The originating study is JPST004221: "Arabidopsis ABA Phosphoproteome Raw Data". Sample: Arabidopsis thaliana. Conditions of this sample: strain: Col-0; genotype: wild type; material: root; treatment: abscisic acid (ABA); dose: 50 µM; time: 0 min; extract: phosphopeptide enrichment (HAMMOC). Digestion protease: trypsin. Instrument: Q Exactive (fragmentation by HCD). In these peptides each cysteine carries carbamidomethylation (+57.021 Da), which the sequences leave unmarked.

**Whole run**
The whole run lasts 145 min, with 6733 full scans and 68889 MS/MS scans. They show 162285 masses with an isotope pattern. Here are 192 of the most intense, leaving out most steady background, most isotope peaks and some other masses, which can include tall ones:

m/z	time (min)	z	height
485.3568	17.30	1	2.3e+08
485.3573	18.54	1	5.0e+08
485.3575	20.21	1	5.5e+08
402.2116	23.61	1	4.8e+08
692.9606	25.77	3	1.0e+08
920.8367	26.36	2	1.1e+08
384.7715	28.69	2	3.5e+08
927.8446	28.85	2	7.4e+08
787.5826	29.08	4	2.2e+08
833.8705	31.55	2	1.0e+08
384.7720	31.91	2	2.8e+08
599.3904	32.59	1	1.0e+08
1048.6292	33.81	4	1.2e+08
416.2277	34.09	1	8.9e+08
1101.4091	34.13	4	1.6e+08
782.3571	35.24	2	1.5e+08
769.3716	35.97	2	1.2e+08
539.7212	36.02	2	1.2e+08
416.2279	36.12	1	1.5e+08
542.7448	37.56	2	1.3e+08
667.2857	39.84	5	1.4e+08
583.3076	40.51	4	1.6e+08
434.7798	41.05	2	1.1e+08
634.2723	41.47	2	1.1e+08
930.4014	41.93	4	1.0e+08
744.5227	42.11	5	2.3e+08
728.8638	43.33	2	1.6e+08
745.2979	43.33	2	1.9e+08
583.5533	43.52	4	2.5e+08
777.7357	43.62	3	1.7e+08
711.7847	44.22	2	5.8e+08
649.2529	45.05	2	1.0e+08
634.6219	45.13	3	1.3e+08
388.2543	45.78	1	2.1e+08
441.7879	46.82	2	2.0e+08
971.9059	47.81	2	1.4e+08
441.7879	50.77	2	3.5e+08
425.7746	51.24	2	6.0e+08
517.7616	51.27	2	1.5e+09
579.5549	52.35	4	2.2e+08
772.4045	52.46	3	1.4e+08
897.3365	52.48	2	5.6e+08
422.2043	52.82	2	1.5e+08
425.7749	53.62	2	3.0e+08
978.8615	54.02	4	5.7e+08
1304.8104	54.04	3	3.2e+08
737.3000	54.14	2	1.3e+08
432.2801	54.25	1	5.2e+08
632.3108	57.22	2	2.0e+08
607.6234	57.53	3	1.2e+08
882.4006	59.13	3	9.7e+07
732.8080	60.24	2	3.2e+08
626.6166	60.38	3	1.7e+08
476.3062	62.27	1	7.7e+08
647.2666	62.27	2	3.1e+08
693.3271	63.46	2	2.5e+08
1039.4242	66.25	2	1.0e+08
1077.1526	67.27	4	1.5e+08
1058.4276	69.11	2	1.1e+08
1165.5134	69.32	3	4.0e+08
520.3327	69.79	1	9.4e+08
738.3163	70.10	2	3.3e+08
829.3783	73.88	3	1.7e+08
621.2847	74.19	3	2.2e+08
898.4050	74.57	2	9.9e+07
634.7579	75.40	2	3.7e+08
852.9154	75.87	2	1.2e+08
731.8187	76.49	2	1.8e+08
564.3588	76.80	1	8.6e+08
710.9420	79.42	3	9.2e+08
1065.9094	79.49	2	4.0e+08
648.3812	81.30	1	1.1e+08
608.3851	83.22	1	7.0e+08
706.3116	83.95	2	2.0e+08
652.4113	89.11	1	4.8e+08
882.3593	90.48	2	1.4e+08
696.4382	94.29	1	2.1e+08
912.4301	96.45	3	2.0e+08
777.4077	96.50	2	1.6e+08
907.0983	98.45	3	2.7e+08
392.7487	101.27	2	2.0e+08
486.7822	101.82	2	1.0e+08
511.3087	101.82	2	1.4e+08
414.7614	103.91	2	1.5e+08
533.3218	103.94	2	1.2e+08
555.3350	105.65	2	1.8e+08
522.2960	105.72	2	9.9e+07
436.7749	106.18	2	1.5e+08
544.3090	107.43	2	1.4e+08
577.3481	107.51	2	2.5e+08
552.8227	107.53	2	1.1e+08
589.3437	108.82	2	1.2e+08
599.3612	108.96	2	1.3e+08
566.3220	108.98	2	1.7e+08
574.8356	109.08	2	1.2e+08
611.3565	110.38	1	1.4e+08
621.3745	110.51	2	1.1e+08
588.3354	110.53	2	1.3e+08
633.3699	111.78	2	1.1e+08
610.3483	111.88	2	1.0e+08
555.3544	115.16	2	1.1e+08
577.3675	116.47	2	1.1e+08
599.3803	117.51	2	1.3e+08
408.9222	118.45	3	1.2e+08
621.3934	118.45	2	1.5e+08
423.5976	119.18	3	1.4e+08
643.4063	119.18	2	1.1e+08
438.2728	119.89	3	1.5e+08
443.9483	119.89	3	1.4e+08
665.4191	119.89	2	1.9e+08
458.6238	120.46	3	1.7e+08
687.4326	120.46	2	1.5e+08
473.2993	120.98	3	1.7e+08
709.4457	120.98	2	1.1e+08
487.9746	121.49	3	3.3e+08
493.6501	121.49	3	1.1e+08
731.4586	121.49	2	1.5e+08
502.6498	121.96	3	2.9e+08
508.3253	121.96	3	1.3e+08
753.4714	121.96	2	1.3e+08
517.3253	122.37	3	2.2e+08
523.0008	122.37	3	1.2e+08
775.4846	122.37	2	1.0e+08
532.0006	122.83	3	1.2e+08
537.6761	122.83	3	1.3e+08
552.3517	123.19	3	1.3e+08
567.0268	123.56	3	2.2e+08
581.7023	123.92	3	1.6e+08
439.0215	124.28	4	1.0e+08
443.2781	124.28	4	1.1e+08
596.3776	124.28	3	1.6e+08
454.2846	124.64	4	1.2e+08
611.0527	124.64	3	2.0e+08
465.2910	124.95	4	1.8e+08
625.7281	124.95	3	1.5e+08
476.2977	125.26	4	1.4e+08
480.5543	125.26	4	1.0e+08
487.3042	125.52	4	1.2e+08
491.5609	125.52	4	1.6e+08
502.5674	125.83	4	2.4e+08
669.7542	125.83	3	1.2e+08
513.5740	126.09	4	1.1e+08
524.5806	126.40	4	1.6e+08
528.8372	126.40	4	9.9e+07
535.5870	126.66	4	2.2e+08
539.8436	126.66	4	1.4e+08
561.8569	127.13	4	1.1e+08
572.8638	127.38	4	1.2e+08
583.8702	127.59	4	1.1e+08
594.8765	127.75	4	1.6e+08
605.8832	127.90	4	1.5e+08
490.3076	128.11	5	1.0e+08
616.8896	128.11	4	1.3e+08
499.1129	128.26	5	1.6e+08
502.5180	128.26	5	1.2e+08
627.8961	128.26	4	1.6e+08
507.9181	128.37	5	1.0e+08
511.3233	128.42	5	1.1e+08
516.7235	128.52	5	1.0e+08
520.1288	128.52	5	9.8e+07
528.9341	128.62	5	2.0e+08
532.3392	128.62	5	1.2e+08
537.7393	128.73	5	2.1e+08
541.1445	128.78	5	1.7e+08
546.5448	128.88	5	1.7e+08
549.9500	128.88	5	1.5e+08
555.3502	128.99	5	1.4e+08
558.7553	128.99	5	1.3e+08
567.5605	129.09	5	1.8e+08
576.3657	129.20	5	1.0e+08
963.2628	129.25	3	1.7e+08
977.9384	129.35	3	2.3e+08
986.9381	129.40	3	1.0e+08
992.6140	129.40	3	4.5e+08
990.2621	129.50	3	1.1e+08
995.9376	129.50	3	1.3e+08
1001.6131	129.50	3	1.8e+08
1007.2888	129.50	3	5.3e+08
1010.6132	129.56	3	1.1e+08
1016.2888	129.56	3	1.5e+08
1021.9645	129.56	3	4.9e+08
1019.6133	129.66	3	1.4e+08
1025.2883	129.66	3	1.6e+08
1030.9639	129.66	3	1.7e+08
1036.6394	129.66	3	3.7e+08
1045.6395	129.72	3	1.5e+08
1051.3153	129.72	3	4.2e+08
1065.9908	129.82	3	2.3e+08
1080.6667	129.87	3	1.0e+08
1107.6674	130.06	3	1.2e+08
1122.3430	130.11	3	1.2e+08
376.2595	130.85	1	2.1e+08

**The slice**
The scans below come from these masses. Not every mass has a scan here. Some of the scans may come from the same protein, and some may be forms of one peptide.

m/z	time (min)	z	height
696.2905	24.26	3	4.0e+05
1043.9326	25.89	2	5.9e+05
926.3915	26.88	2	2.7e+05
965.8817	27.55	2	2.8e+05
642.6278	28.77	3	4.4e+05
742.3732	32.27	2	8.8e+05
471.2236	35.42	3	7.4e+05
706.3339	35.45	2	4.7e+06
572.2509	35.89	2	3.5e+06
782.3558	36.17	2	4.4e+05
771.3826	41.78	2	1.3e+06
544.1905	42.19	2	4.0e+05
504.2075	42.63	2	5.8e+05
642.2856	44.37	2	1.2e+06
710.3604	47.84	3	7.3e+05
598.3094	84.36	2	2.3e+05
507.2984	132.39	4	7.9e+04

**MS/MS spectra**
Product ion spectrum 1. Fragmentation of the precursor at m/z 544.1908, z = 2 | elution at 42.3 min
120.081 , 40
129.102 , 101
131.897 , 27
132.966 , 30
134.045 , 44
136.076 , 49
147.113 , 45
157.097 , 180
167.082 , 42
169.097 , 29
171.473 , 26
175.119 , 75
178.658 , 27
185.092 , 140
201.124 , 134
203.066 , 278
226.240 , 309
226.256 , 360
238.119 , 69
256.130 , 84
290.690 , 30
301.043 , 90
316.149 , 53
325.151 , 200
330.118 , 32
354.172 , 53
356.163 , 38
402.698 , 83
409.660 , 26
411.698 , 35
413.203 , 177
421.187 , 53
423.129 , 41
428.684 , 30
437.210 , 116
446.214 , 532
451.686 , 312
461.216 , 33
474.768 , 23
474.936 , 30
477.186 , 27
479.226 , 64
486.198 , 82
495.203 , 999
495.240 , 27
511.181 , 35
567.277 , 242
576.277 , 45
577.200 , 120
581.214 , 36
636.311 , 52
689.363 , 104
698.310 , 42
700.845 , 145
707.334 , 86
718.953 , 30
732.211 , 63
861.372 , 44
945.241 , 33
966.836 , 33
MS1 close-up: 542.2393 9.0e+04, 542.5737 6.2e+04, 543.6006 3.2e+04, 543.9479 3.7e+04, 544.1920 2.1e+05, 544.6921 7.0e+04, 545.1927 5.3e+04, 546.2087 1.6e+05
Peptide call: SPAS[+79.9663]PGPLS[+79.9663]D [probable, 95%]
Source protein: Probable inactive receptor kinase At5g16590 (At5g16590, Q9FMD7)
Fragment ions:
  134.045 y1+
  157.097 a2+
  167.082 b2-H2O+
  169.097 internal PA
  185.092 b2+
  203.066 y2-H3PO4+
  238.119 b3-H2O+
  256.130 b3+
  301.043 y2+
  316.149 y3-H3PO4+
  325.151 b4-H3PO4+
  413.203 y4-H3PO4+
  423.129 b4+
  479.226 b6-H3PO4+
  495.203 p-H3PO4++
  511.181 y4+
  567.277 y6-H3PO4+
  576.277 b7-H3PO4+
  577.200 b6+
  689.363 b8-H3PO4+

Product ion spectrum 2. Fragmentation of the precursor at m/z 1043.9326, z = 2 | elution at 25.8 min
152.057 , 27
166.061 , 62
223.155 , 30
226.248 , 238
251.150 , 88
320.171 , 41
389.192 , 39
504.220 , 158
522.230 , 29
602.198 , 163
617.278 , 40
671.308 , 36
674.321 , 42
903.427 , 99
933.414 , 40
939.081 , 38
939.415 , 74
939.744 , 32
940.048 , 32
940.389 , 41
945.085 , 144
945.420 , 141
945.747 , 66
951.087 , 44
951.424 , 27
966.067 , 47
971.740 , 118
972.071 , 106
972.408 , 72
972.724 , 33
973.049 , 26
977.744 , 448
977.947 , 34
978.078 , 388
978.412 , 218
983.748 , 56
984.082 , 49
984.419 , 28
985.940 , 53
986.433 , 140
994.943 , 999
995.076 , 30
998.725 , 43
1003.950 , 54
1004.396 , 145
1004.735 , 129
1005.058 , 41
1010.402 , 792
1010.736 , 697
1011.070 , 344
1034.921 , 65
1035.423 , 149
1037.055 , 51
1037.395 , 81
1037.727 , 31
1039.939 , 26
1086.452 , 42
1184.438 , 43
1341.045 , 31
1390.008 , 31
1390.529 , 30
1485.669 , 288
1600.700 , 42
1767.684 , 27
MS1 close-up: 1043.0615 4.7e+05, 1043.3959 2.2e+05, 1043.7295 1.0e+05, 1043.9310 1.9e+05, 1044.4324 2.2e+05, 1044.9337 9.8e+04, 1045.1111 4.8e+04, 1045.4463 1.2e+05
Peptide call: RYS[+79.9663]DPAQNGDAASPGSGSNR [probable, 90%]
Source protein: Dynamin-2A (DRP2A, Q9SE83)
Fragment ions:
  320.171 b2+
  389.192 b3-H3PO4+
  504.220 b4-H3PO4+
  602.198 b4+
  674.321 y7+
  903.427 y10+
  994.943 p-H3PO4++
  1034.921 p-H2O++
  1035.423 p-NH3++
  1086.452 b10-H3PO4+
  1184.438 b10+
  1485.669 y16+
  1600.700 y17+
  1767.684 y18+

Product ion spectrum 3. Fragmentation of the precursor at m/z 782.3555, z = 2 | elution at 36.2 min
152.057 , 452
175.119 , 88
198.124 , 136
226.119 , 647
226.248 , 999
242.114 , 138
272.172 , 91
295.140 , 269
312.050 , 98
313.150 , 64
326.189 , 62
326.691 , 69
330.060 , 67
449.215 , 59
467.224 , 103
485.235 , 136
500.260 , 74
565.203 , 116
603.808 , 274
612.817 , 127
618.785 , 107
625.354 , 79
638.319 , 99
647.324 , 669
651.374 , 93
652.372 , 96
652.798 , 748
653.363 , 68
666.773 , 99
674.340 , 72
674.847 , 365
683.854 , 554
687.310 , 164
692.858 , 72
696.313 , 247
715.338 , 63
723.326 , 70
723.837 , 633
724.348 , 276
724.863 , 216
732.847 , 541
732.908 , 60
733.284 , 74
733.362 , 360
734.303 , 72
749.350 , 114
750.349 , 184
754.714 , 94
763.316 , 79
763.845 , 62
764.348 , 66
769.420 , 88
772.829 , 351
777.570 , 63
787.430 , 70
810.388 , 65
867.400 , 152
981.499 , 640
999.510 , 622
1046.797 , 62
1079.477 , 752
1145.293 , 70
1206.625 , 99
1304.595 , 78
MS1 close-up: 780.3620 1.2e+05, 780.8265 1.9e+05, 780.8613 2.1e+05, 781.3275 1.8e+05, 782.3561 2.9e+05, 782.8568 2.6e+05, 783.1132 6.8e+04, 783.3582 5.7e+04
Peptide call: ATSPQPDGPTAGGS[+79.9663]LK [favoured, 70%]; ATSPQPDGPT[+79.9663]AGGSLK [outside chance, 15%]
Source protein: Dynamin-2A (DRP2A, Q9SE83)
Fragment ions, assuming the first:
  242.114 b3-H2O+
  295.140 internal SPQ-H2O
  313.150 internal SPQ
  467.224 b5-H2O+
  485.235 b5+
  603.808 y13-H3PO4++
  647.324 y14-H3PO4++
  652.798 y13++
  687.310 y14-H2O++
  696.313 y14++
  733.362 p-H3PO4++
  769.420 y9-H3PO4+
  867.400 y9+
  981.499 y11-H3PO4+
  1079.477 y11+
  1206.625 y13-H3PO4+
  1304.595 y13+

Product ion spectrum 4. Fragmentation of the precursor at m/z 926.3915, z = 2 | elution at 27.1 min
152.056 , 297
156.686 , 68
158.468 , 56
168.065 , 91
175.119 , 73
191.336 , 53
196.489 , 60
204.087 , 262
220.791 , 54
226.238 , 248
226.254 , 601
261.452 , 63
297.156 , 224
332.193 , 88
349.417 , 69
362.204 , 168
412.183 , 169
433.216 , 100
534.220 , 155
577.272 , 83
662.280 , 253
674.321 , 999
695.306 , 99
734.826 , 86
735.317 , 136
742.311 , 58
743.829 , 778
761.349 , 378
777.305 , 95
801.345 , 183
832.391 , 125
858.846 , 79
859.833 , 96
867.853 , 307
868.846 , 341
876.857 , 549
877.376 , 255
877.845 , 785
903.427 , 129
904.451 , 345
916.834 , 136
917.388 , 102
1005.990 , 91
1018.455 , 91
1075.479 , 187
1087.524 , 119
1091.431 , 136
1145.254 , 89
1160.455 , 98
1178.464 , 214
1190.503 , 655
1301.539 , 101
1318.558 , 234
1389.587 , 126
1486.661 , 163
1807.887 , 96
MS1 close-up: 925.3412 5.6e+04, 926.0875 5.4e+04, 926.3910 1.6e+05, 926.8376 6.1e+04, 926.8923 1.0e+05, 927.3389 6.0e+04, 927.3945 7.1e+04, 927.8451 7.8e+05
Peptide call: YSDPAQN[+0.9840]GDAASPGSGSNR [secure, 99%]
Source protein: Dynamin-2A (DRP2A, Q9SE83)
Fragment ions:
  175.119 y1+
  297.156 internal PAQ
  412.183 internal DPAQ
  433.216 y4+
  534.220 b5+
  577.272 y6+
  662.280 b6+
  674.321 y7+
  695.306 y15++
  734.826 y16-H2O++
  735.317 y16-NH3++
  743.829 y16++
  761.349 y8+
  777.305 b7+
  801.345 y17++
  832.391 y9+
  903.427 y10+
  917.388 p-H2O++
  1018.455 y11+
  1075.479 y12+
  1091.431 b11+
  1160.455 b12-H2O+
  1178.464 b12+
  1190.503 y13+
  1301.539 y14-NH3+
  1318.558 y14+
  1389.587 y15+
  1486.661 y16+

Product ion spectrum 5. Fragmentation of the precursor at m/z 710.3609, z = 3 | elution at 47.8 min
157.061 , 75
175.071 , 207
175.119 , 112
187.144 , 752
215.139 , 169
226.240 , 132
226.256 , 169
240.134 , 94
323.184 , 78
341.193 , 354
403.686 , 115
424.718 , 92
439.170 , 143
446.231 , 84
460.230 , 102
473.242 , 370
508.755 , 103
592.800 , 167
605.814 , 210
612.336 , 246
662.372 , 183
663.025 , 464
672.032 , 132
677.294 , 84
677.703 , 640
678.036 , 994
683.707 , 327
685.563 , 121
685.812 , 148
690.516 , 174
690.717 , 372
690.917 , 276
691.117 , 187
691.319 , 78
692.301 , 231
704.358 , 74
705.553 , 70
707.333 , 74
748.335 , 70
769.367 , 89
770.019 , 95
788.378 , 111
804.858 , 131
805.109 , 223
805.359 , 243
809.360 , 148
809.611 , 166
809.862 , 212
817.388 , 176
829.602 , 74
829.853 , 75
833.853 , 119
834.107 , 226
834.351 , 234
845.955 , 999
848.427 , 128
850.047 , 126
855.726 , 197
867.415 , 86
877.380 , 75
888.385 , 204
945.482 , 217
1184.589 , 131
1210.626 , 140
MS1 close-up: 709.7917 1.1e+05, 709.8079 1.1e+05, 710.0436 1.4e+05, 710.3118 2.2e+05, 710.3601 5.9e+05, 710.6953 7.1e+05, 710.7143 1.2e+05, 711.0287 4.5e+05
Peptide call: RTT[+79.9663]PNRLPPAPPPTGSAYR [probable, 85%]; RT[+79.9663]TPNRLPPAPPPTGSAYR [outside chance, 5%]
Source protein: Dynamin-2A (DRP2A, Q9SE83)
Fragment ions, assuming the first:
  175.119 y1+
  341.193 b3-H3PO4+
  403.686 b6++
  424.718 y8++
  439.170 b3+
  460.230 b7++
  473.242 y9++
  508.755 b8++
  592.800 b10++
  605.814 y12++
  677.703 p-H3PO4+++
  678.036 p-H3PO4+++ 13C
  704.358 p-H2O+++
  845.955 y16++
  848.427 y8+
  945.482 y9+
  1184.589 b10+
  1210.626 y12+

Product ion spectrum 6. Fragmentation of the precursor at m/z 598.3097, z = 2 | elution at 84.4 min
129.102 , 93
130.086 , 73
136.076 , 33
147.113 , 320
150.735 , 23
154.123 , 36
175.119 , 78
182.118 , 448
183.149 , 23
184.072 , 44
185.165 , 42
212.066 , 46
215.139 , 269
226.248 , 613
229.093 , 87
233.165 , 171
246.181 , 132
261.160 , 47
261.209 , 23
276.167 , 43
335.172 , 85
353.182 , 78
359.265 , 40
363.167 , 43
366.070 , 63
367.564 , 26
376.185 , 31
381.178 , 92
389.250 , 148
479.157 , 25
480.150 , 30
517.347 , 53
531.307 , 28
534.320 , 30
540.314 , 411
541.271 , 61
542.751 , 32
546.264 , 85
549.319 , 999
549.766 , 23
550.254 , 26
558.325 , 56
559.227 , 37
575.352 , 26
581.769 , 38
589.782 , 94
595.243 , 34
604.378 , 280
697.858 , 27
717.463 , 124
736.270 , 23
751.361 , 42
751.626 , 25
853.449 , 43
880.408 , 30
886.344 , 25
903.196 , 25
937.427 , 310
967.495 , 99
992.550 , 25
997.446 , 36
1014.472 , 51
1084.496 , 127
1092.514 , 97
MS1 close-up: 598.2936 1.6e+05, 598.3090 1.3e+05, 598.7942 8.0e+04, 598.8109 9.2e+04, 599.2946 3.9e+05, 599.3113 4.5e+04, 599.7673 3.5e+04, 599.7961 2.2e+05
Peptide call: [-17.0265]-QS[+79.9663]SLLSKLTR [uncertain, 50%]; [-17.0265]-QSS[+79.9663]LLSKLTR [uncertain, 45%]
Source protein: Dynamin-2A (DRP2A, Q9SE83) (or a close relative)
Fragment ions, assuming the first:
  175.119 y1+
  276.167 y2+
  366.070 b3+
  381.178 b4-H3PO4+
  389.250 y3+
  479.157 b4+
  517.347 y4+
  549.319 p-H3PO4++
  604.378 y5+
  717.463 y6+
Probably mixed in: IFGEDFLNDK (2+, m/z 599.30): y1+ 147.113, b2+ 261.160, y3+ 376.185, y6+ 751.361, y7+ 880.408, y8+ 937.427, y9+ 1084.496

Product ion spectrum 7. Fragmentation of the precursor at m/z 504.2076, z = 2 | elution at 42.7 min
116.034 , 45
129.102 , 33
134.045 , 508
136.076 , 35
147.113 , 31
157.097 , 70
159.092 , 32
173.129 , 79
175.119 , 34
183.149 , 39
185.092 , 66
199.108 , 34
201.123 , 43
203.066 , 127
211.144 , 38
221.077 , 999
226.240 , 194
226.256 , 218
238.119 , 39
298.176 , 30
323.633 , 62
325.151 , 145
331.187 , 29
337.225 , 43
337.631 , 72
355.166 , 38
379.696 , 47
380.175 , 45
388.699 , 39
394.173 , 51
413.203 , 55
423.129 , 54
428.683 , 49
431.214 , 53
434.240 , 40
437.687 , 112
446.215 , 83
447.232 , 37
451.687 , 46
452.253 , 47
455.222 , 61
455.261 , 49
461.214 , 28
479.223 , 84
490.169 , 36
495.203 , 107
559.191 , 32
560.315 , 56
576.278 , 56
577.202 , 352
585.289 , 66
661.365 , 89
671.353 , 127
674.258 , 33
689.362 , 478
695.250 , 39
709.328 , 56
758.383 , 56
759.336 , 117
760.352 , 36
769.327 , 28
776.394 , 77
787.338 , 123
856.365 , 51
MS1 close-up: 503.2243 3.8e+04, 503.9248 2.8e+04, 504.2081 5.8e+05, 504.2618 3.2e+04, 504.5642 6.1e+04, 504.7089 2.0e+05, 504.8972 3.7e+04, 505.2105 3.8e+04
Against scan 1, this peptide measures about 79.97 Da lighter. Shared peaks include that scan's b2+, b4+, b6+ and y1+. Moved by the same mass: that scan's y2+ to 221.077, y4+ to 431.214.
Peptide call: SPAS[+79.9663]PGPLSD [probable, 85%]; S[+79.9663]PASPGPLSD [outside chance, 10%]
Source protein: Probable inactive receptor kinase At5g16590 (At5g16590, Q9FMD7)
Fragment ions, assuming the first:
  116.034 y1-H2O+
  134.045 y1+
  157.097 a2+
  173.129 internal LS-CO
  183.149 internal PL-CO
  185.092 b2+
  201.123 internal LS
  203.066 y2-H2O+
  211.144 internal PL
  221.077 y2+
  238.119 b3-H2O+
  298.176 internal PLS
  325.151 b4-H3PO4+
  413.203 y4-H2O+
  423.129 b4+
  431.214 y4+
  452.253 internal PGPLS
  455.222 p-H3PO4++
  479.223 b6-H3PO4+
  490.169 internal PAS[+79.9663]PG
  495.203 p-H2O++
  559.191 b6-H2O+
  576.278 b7-H3PO4+
  577.202 b6+
  585.289 y6+
  674.258 b7+
  689.362 b8-H3PO4+
  769.327 b8-H2O+
  776.394 b9-H3PO4+
  787.338 b8+
  856.365 b9-H2O+

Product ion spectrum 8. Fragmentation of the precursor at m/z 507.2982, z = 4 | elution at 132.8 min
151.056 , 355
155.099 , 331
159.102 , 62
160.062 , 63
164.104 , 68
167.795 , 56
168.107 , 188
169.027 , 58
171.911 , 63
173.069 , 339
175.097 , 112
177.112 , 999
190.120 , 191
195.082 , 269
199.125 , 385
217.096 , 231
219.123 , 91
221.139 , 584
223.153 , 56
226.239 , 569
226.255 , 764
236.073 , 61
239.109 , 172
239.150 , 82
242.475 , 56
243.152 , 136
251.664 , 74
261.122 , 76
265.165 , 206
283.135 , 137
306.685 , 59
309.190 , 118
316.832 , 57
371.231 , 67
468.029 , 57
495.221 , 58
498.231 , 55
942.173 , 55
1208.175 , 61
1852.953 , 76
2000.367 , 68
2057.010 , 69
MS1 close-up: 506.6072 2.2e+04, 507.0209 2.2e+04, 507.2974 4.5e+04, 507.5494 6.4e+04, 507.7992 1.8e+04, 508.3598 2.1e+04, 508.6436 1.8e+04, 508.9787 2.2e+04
Peptide call: no confident match

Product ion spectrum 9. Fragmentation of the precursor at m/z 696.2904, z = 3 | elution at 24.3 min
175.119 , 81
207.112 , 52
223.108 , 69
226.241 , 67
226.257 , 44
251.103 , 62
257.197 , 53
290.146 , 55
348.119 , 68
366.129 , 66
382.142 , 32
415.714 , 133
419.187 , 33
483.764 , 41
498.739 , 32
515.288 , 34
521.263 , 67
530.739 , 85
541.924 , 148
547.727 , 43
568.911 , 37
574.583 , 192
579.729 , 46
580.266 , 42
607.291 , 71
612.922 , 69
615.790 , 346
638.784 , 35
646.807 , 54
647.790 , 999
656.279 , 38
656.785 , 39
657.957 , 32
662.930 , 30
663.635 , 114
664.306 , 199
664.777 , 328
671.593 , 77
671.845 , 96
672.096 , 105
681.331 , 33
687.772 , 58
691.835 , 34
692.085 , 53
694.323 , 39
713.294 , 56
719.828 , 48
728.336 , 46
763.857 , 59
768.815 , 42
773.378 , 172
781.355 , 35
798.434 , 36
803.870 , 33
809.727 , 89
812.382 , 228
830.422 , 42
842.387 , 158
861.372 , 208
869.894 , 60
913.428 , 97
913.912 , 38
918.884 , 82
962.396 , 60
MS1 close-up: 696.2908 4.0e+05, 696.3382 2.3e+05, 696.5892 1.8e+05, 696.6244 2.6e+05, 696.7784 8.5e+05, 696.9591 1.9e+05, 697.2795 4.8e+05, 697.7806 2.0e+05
Compared with scan 4, this peptide measures about 235.08 Da heavier. Shared peaks include scan 4's y1+. Shifted by that mass, divided by the ion's charge: scan 4's y16++ to 861.372 (y17++ here), y17++ to 918.884 (y18++ here).
Peptide call: YSDPAQNGDAAS[+79.9663]PGSGSNRR [secure, 99%]
Source protein: Dynamin-2A (DRP2A, Q9SE83)
Fragment ions:
  175.119 y1+
  223.108 a2+
  251.103 b2+
  348.119 b3-H2O+
  366.129 b3+
  415.714 y8++
  521.263 y11-H3PO4++
  574.583 y17+++
  607.291 y13-H3PO4++
  612.922 y18+++
  656.279 y13++
  656.785 y13++ 13C
  663.635 p-H3PO4+++
  664.306 y14-H3PO4++
  713.294 y14++
  728.336 y15-H3PO4++
  763.857 y16-H3PO4++
  768.815 y15-NH3++
  812.382 y17-H3PO4++
  830.422 y8+
  861.372 y17++
  869.894 y18-H3PO4++
  918.884 y18++
  962.396 y19++

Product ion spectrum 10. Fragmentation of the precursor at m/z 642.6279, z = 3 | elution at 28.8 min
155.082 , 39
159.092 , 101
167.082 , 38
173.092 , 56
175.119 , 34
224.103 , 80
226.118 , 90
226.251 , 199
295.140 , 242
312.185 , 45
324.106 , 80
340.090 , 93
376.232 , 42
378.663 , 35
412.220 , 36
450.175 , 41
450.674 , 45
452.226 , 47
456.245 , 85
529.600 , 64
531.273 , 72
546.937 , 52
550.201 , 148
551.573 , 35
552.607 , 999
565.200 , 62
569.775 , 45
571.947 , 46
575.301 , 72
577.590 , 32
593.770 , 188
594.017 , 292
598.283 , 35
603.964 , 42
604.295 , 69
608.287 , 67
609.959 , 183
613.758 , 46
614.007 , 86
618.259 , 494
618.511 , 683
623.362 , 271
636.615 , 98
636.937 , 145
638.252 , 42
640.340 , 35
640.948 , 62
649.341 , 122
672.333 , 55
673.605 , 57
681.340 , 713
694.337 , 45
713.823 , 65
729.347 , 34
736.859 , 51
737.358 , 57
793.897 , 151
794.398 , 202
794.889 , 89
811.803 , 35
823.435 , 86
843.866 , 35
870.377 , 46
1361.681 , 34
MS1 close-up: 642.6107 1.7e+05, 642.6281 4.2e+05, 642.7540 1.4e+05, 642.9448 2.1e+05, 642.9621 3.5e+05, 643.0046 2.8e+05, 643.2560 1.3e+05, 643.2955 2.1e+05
Peptide call: ATS[+79.9663]PQPDGPTAGGSLKSM[+15.9949]K [probable, 85%]; another sequence or form [outside chance, 15%]
Source protein: Dynamin-2A (DRP2A, Q9SE83)
Fragment ions:
  155.082 b2-H2O+
  173.092 b2+
  340.090 b3+
  412.220 y8++
  529.600 y16+++
  565.200 b5+
  575.301 y12++
  649.341 y14-CH4SO++
  672.333 y14-H2O++
  681.340 y14++
  736.859 y15-NH3++
  737.358 y15-NH3++ 13C
  793.897 y16++
  794.398 y16++ 13C
  823.435 y8+
  1361.681 y14+

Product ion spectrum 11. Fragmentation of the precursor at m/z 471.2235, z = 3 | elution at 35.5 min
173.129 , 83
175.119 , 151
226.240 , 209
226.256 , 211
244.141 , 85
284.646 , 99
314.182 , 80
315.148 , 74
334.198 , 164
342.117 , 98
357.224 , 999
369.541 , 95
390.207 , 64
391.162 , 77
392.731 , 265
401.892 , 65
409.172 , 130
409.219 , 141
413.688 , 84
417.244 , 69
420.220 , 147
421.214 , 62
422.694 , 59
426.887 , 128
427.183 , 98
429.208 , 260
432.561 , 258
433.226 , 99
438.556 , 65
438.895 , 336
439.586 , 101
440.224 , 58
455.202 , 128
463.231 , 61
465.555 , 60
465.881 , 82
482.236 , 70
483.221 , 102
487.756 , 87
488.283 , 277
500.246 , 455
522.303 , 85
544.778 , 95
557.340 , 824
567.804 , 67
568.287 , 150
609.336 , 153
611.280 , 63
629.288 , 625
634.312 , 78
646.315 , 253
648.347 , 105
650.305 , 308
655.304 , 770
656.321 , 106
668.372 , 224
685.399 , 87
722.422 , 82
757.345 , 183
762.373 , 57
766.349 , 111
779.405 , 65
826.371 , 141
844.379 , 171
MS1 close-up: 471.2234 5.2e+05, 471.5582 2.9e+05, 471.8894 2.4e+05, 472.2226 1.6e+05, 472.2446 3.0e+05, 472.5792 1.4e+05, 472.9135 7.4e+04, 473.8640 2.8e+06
Peptide call: KGQDAEQSLLS[+79.9663]R [secure, 99%]
Source protein: Dynamin-2A (DRP2A, Q9SE83)
Fragment ions:
  175.119 y1+
  244.141 y2-H3PO4+
  284.646 y4++
  314.182 b3+
  315.148 b6++
  342.117 y2+
  357.224 y3-H3PO4+
  413.688 b8-H2O++
  422.694 b8++
  429.208 b4+
  455.202 y3+
  482.236 b5-H2O+
  483.221 b5-NH3+
  500.246 b5+
  557.340 y5-H3PO4+
  568.287 y4+
  611.280 b6-H2O+
  629.288 b6+
  685.399 y6-H3PO4+
  757.345 b7+
  766.349 y6-NH3+
  826.371 b8-H2O+
  844.379 b8+

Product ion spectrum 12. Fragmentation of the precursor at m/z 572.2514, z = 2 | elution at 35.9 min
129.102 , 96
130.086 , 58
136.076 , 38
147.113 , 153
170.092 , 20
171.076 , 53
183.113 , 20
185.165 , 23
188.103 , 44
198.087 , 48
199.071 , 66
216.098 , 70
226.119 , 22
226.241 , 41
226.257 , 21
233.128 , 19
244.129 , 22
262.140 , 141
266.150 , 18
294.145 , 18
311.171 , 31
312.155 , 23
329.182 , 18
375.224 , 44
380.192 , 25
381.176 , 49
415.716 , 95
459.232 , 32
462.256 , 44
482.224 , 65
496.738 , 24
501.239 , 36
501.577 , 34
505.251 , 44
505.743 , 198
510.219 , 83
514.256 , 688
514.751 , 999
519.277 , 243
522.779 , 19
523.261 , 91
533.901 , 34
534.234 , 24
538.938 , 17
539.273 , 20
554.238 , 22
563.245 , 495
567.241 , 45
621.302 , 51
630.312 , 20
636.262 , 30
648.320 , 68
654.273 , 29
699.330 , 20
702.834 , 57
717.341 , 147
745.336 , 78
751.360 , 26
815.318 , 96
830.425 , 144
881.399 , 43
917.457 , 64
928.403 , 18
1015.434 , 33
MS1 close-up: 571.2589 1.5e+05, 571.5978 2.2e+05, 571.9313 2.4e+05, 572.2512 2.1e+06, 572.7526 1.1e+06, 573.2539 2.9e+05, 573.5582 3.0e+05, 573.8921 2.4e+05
Peptide call: QSLS[+79.9663]EGSLDK [secure, 99%]
Source protein: Dynamin-2A (DRP2A, Q9SE83) (or a close relative)
Fragment ions:
  129.102 y1-H2O+
  130.086 y1-NH3+
  147.113 y1+
  188.103 a2+
  198.087 b2-H2O+
  199.071 b2-NH3+
  216.098 b2+
  244.129 y2-H2O+
  262.140 y2+
  311.171 b3-H2O+
  312.155 b3-NH3+
  329.182 b3+
  375.224 y3+
  415.716 y8-H3PO4++
  459.232 y9-H3PO4++
  462.256 y4+
  519.277 y5+
  523.261 p-H3PO4++
  563.245 p-H2O++
  630.312 y6-H2O+
  648.320 y6+
  717.341 y7-H3PO4+
  815.318 y7+
  830.425 y8-H3PO4+
  917.457 y9-H3PO4+
  928.403 y8+
  1015.434 y9+

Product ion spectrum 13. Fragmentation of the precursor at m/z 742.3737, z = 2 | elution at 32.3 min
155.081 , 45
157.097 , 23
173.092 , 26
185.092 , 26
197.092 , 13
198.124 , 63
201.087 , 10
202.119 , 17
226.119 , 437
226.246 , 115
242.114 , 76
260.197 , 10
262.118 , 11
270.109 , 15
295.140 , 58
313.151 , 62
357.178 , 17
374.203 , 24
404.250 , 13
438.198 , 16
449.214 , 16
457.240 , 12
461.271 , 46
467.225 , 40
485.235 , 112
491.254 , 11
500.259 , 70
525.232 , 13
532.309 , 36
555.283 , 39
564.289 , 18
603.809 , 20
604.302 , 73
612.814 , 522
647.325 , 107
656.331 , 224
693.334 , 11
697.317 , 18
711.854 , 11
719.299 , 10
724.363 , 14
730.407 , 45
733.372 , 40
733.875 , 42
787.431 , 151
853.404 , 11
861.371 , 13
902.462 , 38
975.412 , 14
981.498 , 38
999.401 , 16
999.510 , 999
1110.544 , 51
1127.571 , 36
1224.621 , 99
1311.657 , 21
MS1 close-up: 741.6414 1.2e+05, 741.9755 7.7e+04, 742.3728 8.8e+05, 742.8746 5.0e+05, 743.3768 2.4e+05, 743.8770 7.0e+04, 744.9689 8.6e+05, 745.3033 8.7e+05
Peptide call: ATSPQPDGPTAGGSLK [secure, 99%]
Source protein: Dynamin-2A (DRP2A, Q9SE83)
Fragment ions:
  155.081 b2-H2O+
  157.097 internal SP-CO
  173.092 b2+
  185.092 internal SP
  198.124 internal PQ-CO
  226.119 internal PQ
  242.114 b3-H2O+
  260.197 y2+
  270.109 internal PDG
  295.140 internal SPQ-H2O
  313.151 internal SPQ
  357.178 b4+
  404.250 y4+
  438.198 internal PQPD
  457.240 a5+
  461.271 y5+
  467.225 b5-H2O+
  485.235 b5+
  491.254 y11-H2O++
  500.259 y11++
  532.309 y6+
  555.283 y12-H2O++
  564.289 y12++
  603.809 y13-H2O++
  604.302 y13-NH3++
  612.814 y13++
  647.325 y14-H2O++
  656.331 y14++
  697.317 b7+
  730.407 y8+
  733.372 p-H2O++
  733.875 p-H2O++ 13C
  787.431 y9+
  902.462 y10+
  981.498 y11-H2O+
  999.510 y11+
  1110.544 y12-NH3+
  1127.571 y12+
  1224.621 y13+
  1311.657 y14+

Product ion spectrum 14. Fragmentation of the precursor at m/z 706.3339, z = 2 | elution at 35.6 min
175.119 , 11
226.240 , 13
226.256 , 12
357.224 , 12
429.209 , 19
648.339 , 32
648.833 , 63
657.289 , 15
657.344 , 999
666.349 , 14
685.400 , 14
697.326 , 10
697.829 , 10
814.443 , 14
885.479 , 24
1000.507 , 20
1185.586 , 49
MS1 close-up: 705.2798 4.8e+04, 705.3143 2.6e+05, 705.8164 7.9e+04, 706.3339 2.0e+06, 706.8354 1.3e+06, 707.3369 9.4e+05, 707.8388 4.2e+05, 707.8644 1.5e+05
Peptide call: KGQDAEQSLLS[+79.9663]R [probable, 85%]; KGQDAEQS[+79.9663]LLSR [outside chance, 15%]
Source protein: Dynamin-2A (DRP2A, Q9SE83)
Fragment ions, assuming the first:
  175.119 y1+
  357.224 y3-H3PO4+
  429.209 b4+
  657.344 p-H3PO4++
  685.400 y6-H3PO4+
  697.326 p-H2O++
  697.829 p-NH3++
  814.443 y7-H3PO4+
  885.479 y8-H3PO4+
  1000.507 y9-H3PO4+
  1185.586 y11-H3PO4+

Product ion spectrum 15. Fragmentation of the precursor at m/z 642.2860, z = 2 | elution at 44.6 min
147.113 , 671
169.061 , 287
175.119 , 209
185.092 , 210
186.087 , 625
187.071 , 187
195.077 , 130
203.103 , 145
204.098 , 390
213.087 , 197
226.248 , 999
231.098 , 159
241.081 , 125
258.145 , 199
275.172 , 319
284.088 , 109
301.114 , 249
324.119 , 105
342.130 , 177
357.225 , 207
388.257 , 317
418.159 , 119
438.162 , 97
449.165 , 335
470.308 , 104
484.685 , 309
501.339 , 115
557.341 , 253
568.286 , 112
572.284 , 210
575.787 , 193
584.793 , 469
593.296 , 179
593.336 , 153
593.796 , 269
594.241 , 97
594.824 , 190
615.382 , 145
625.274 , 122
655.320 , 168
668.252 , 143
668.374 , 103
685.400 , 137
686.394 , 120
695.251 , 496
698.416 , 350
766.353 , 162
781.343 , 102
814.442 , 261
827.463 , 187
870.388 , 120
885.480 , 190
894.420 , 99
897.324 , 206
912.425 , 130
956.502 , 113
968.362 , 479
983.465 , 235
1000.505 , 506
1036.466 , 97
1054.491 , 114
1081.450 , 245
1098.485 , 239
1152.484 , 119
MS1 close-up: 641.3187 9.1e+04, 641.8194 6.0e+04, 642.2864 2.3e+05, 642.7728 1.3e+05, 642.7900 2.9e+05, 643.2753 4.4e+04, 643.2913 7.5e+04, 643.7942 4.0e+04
Relative to scan 11, this peptide measures about 128.09 Da lighter. Recurring here: that scan's y1+ and y4+. Moved by the same mass: scan 11's b3+ to 186.087 (b2+ here), b4+ to 301.114 (b3+ here).
Peptide call: GQDAEQSLLS[+79.9663]R [secure, 99%]
Source protein: Dynamin-2A (DRP2A, Q9SE83)
Fragment ions:
  169.061 b2-NH3+
  175.119 y1+
  186.087 b2+
  284.088 b3-NH3+
  301.114 b3+
  357.225 y3-H3PO4+
  470.308 y4-H3PO4+
  557.341 y5-H3PO4+
  568.286 y4+
  593.296 p-H3PO4++
  655.320 y5+
  685.400 y6-H3PO4+
  766.353 y6-NH3+
  814.442 y7-H3PO4+
  885.480 y8-H3PO4+
  894.420 y7-H2O+
  912.425 y7+
  983.465 y8+
  1000.505 y9-H3PO4+
  1081.450 y9-NH3+
  1098.485 y9+

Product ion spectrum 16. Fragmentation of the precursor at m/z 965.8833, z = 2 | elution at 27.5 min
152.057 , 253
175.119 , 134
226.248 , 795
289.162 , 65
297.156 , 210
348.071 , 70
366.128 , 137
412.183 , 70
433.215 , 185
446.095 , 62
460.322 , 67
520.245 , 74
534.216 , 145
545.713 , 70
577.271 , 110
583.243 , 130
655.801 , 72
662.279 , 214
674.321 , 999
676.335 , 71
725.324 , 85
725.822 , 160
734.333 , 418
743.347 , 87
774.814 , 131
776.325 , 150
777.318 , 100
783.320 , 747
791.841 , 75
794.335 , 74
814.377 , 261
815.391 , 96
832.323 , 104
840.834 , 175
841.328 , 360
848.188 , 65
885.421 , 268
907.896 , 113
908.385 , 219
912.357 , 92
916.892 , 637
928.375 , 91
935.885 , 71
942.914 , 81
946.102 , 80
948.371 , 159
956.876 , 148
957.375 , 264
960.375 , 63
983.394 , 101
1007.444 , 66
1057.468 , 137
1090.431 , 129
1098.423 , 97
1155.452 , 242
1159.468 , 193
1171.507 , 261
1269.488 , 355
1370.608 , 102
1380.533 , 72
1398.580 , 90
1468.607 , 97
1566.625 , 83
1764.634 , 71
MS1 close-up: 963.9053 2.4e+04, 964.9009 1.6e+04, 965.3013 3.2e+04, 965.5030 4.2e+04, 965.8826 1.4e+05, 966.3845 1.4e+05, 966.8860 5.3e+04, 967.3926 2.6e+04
Compared with scan 9, the neutral mass is about 156.10 Da lighter. The peaks in common include that scan's b3+ and y1+. Moved by the same mass, divided by the ion's charge: that scan's y8+ to 674.321 (y7+ here), y17++ to 783.320 (y16++ here), y18++ to 840.834 (y17++ here).
Peptide call: YSDPAQNGDAAS[+79.9663]PGSGSNR [secure, 99%]
Source protein: Dynamin-2A (DRP2A, Q9SE83)
Fragment ions:
  175.119 y1+
  289.162 y2+
  297.156 internal PAQ
  366.128 b3+
  412.183 internal DPAQ
  433.215 y4+
  520.245 y5+
  534.216 b5+
  577.271 y6+
  583.243 internal PAQNGD
  662.279 b6+
  674.321 y7+
  734.333 y16-H3PO4++
  743.347 y8-H3PO4+
  774.814 y16-NH3++
  776.325 b7+
  783.320 y16++
  791.841 y17-H3PO4++
  814.377 y9-H3PO4+
  832.323 y17-NH3++
  840.834 y17++
  841.328 y8+
  885.421 y10-H3PO4+
  912.357 y9+
  916.892 p-H3PO4++
  948.371 b9+
  956.876 p-H2O++
  957.375 p-NH3++
  983.394 y10+
  1057.468 y12-H3PO4+
  1098.423 y11+
  1155.452 y12+
  1159.468 b12-H3PO4+
  1171.507 y13-H3PO4+
  1269.488 y13+
  1370.608 y15-H3PO4+
  1380.533 y14-NH3+

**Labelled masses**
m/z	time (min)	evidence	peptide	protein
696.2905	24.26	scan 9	YSDPAQNGDAAS[+79.9663]PGSGSNRR	DRP2A
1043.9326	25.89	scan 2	RYS[+79.9663]DPAQNGDAASPGSGSNR	DRP2A
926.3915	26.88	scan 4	YSDPAQN[+0.9840]GDAASPGSGSNR	DRP2A
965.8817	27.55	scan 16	YSDPAQNGDAAS[+79.9663]PGSGSNR	DRP2A
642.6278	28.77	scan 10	ATS[+79.9663]PQPDGPTAGGSLKSM[+15.9949]K	DRP2A
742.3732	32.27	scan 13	ATSPQPDGPTAGGSLK	DRP2A
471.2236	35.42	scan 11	KGQDAEQSLLS[+79.9663]R	DRP2A
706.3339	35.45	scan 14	KGQDAEQSLLS[+79.9663]R (site uncertain)	DRP2A
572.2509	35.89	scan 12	QSLS[+79.9663]EGSLDK	DRP2A (or a close relative)
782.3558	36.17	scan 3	ATSPQPDGPTAGGS[+79.9663]LK (site uncertain)	DRP2A
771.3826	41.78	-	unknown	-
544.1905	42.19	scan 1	SPAS[+79.9663]PGPLS[+79.9663]D	At5g16590
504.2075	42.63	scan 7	SPAS[+79.9663]PGPLSD (site uncertain)	At5g16590
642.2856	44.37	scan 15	GQDAEQSLLS[+79.9663]R	DRP2A
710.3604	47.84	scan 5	RTT[+79.9663]PNRLPPAPPPTGSAYR (site uncertain)	DRP2A
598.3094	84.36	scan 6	[-17.0265]-QS[+79.9663]SLLSKLTR (site uncertain)	DRP2A (or a close relative)
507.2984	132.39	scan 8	unknown	-

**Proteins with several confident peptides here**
- Scans 2, 3, 4, 5, 6, 9, 10, 11, 12, 13, 14, 15 and 16: 10 peptides of Dynamin-2A (DRP2A, Q9SE83). These scans cover residues 519-549, 709-718, 804-813 and 875-913 of its 914 residues. 2 of the peptides could also come from a close relative.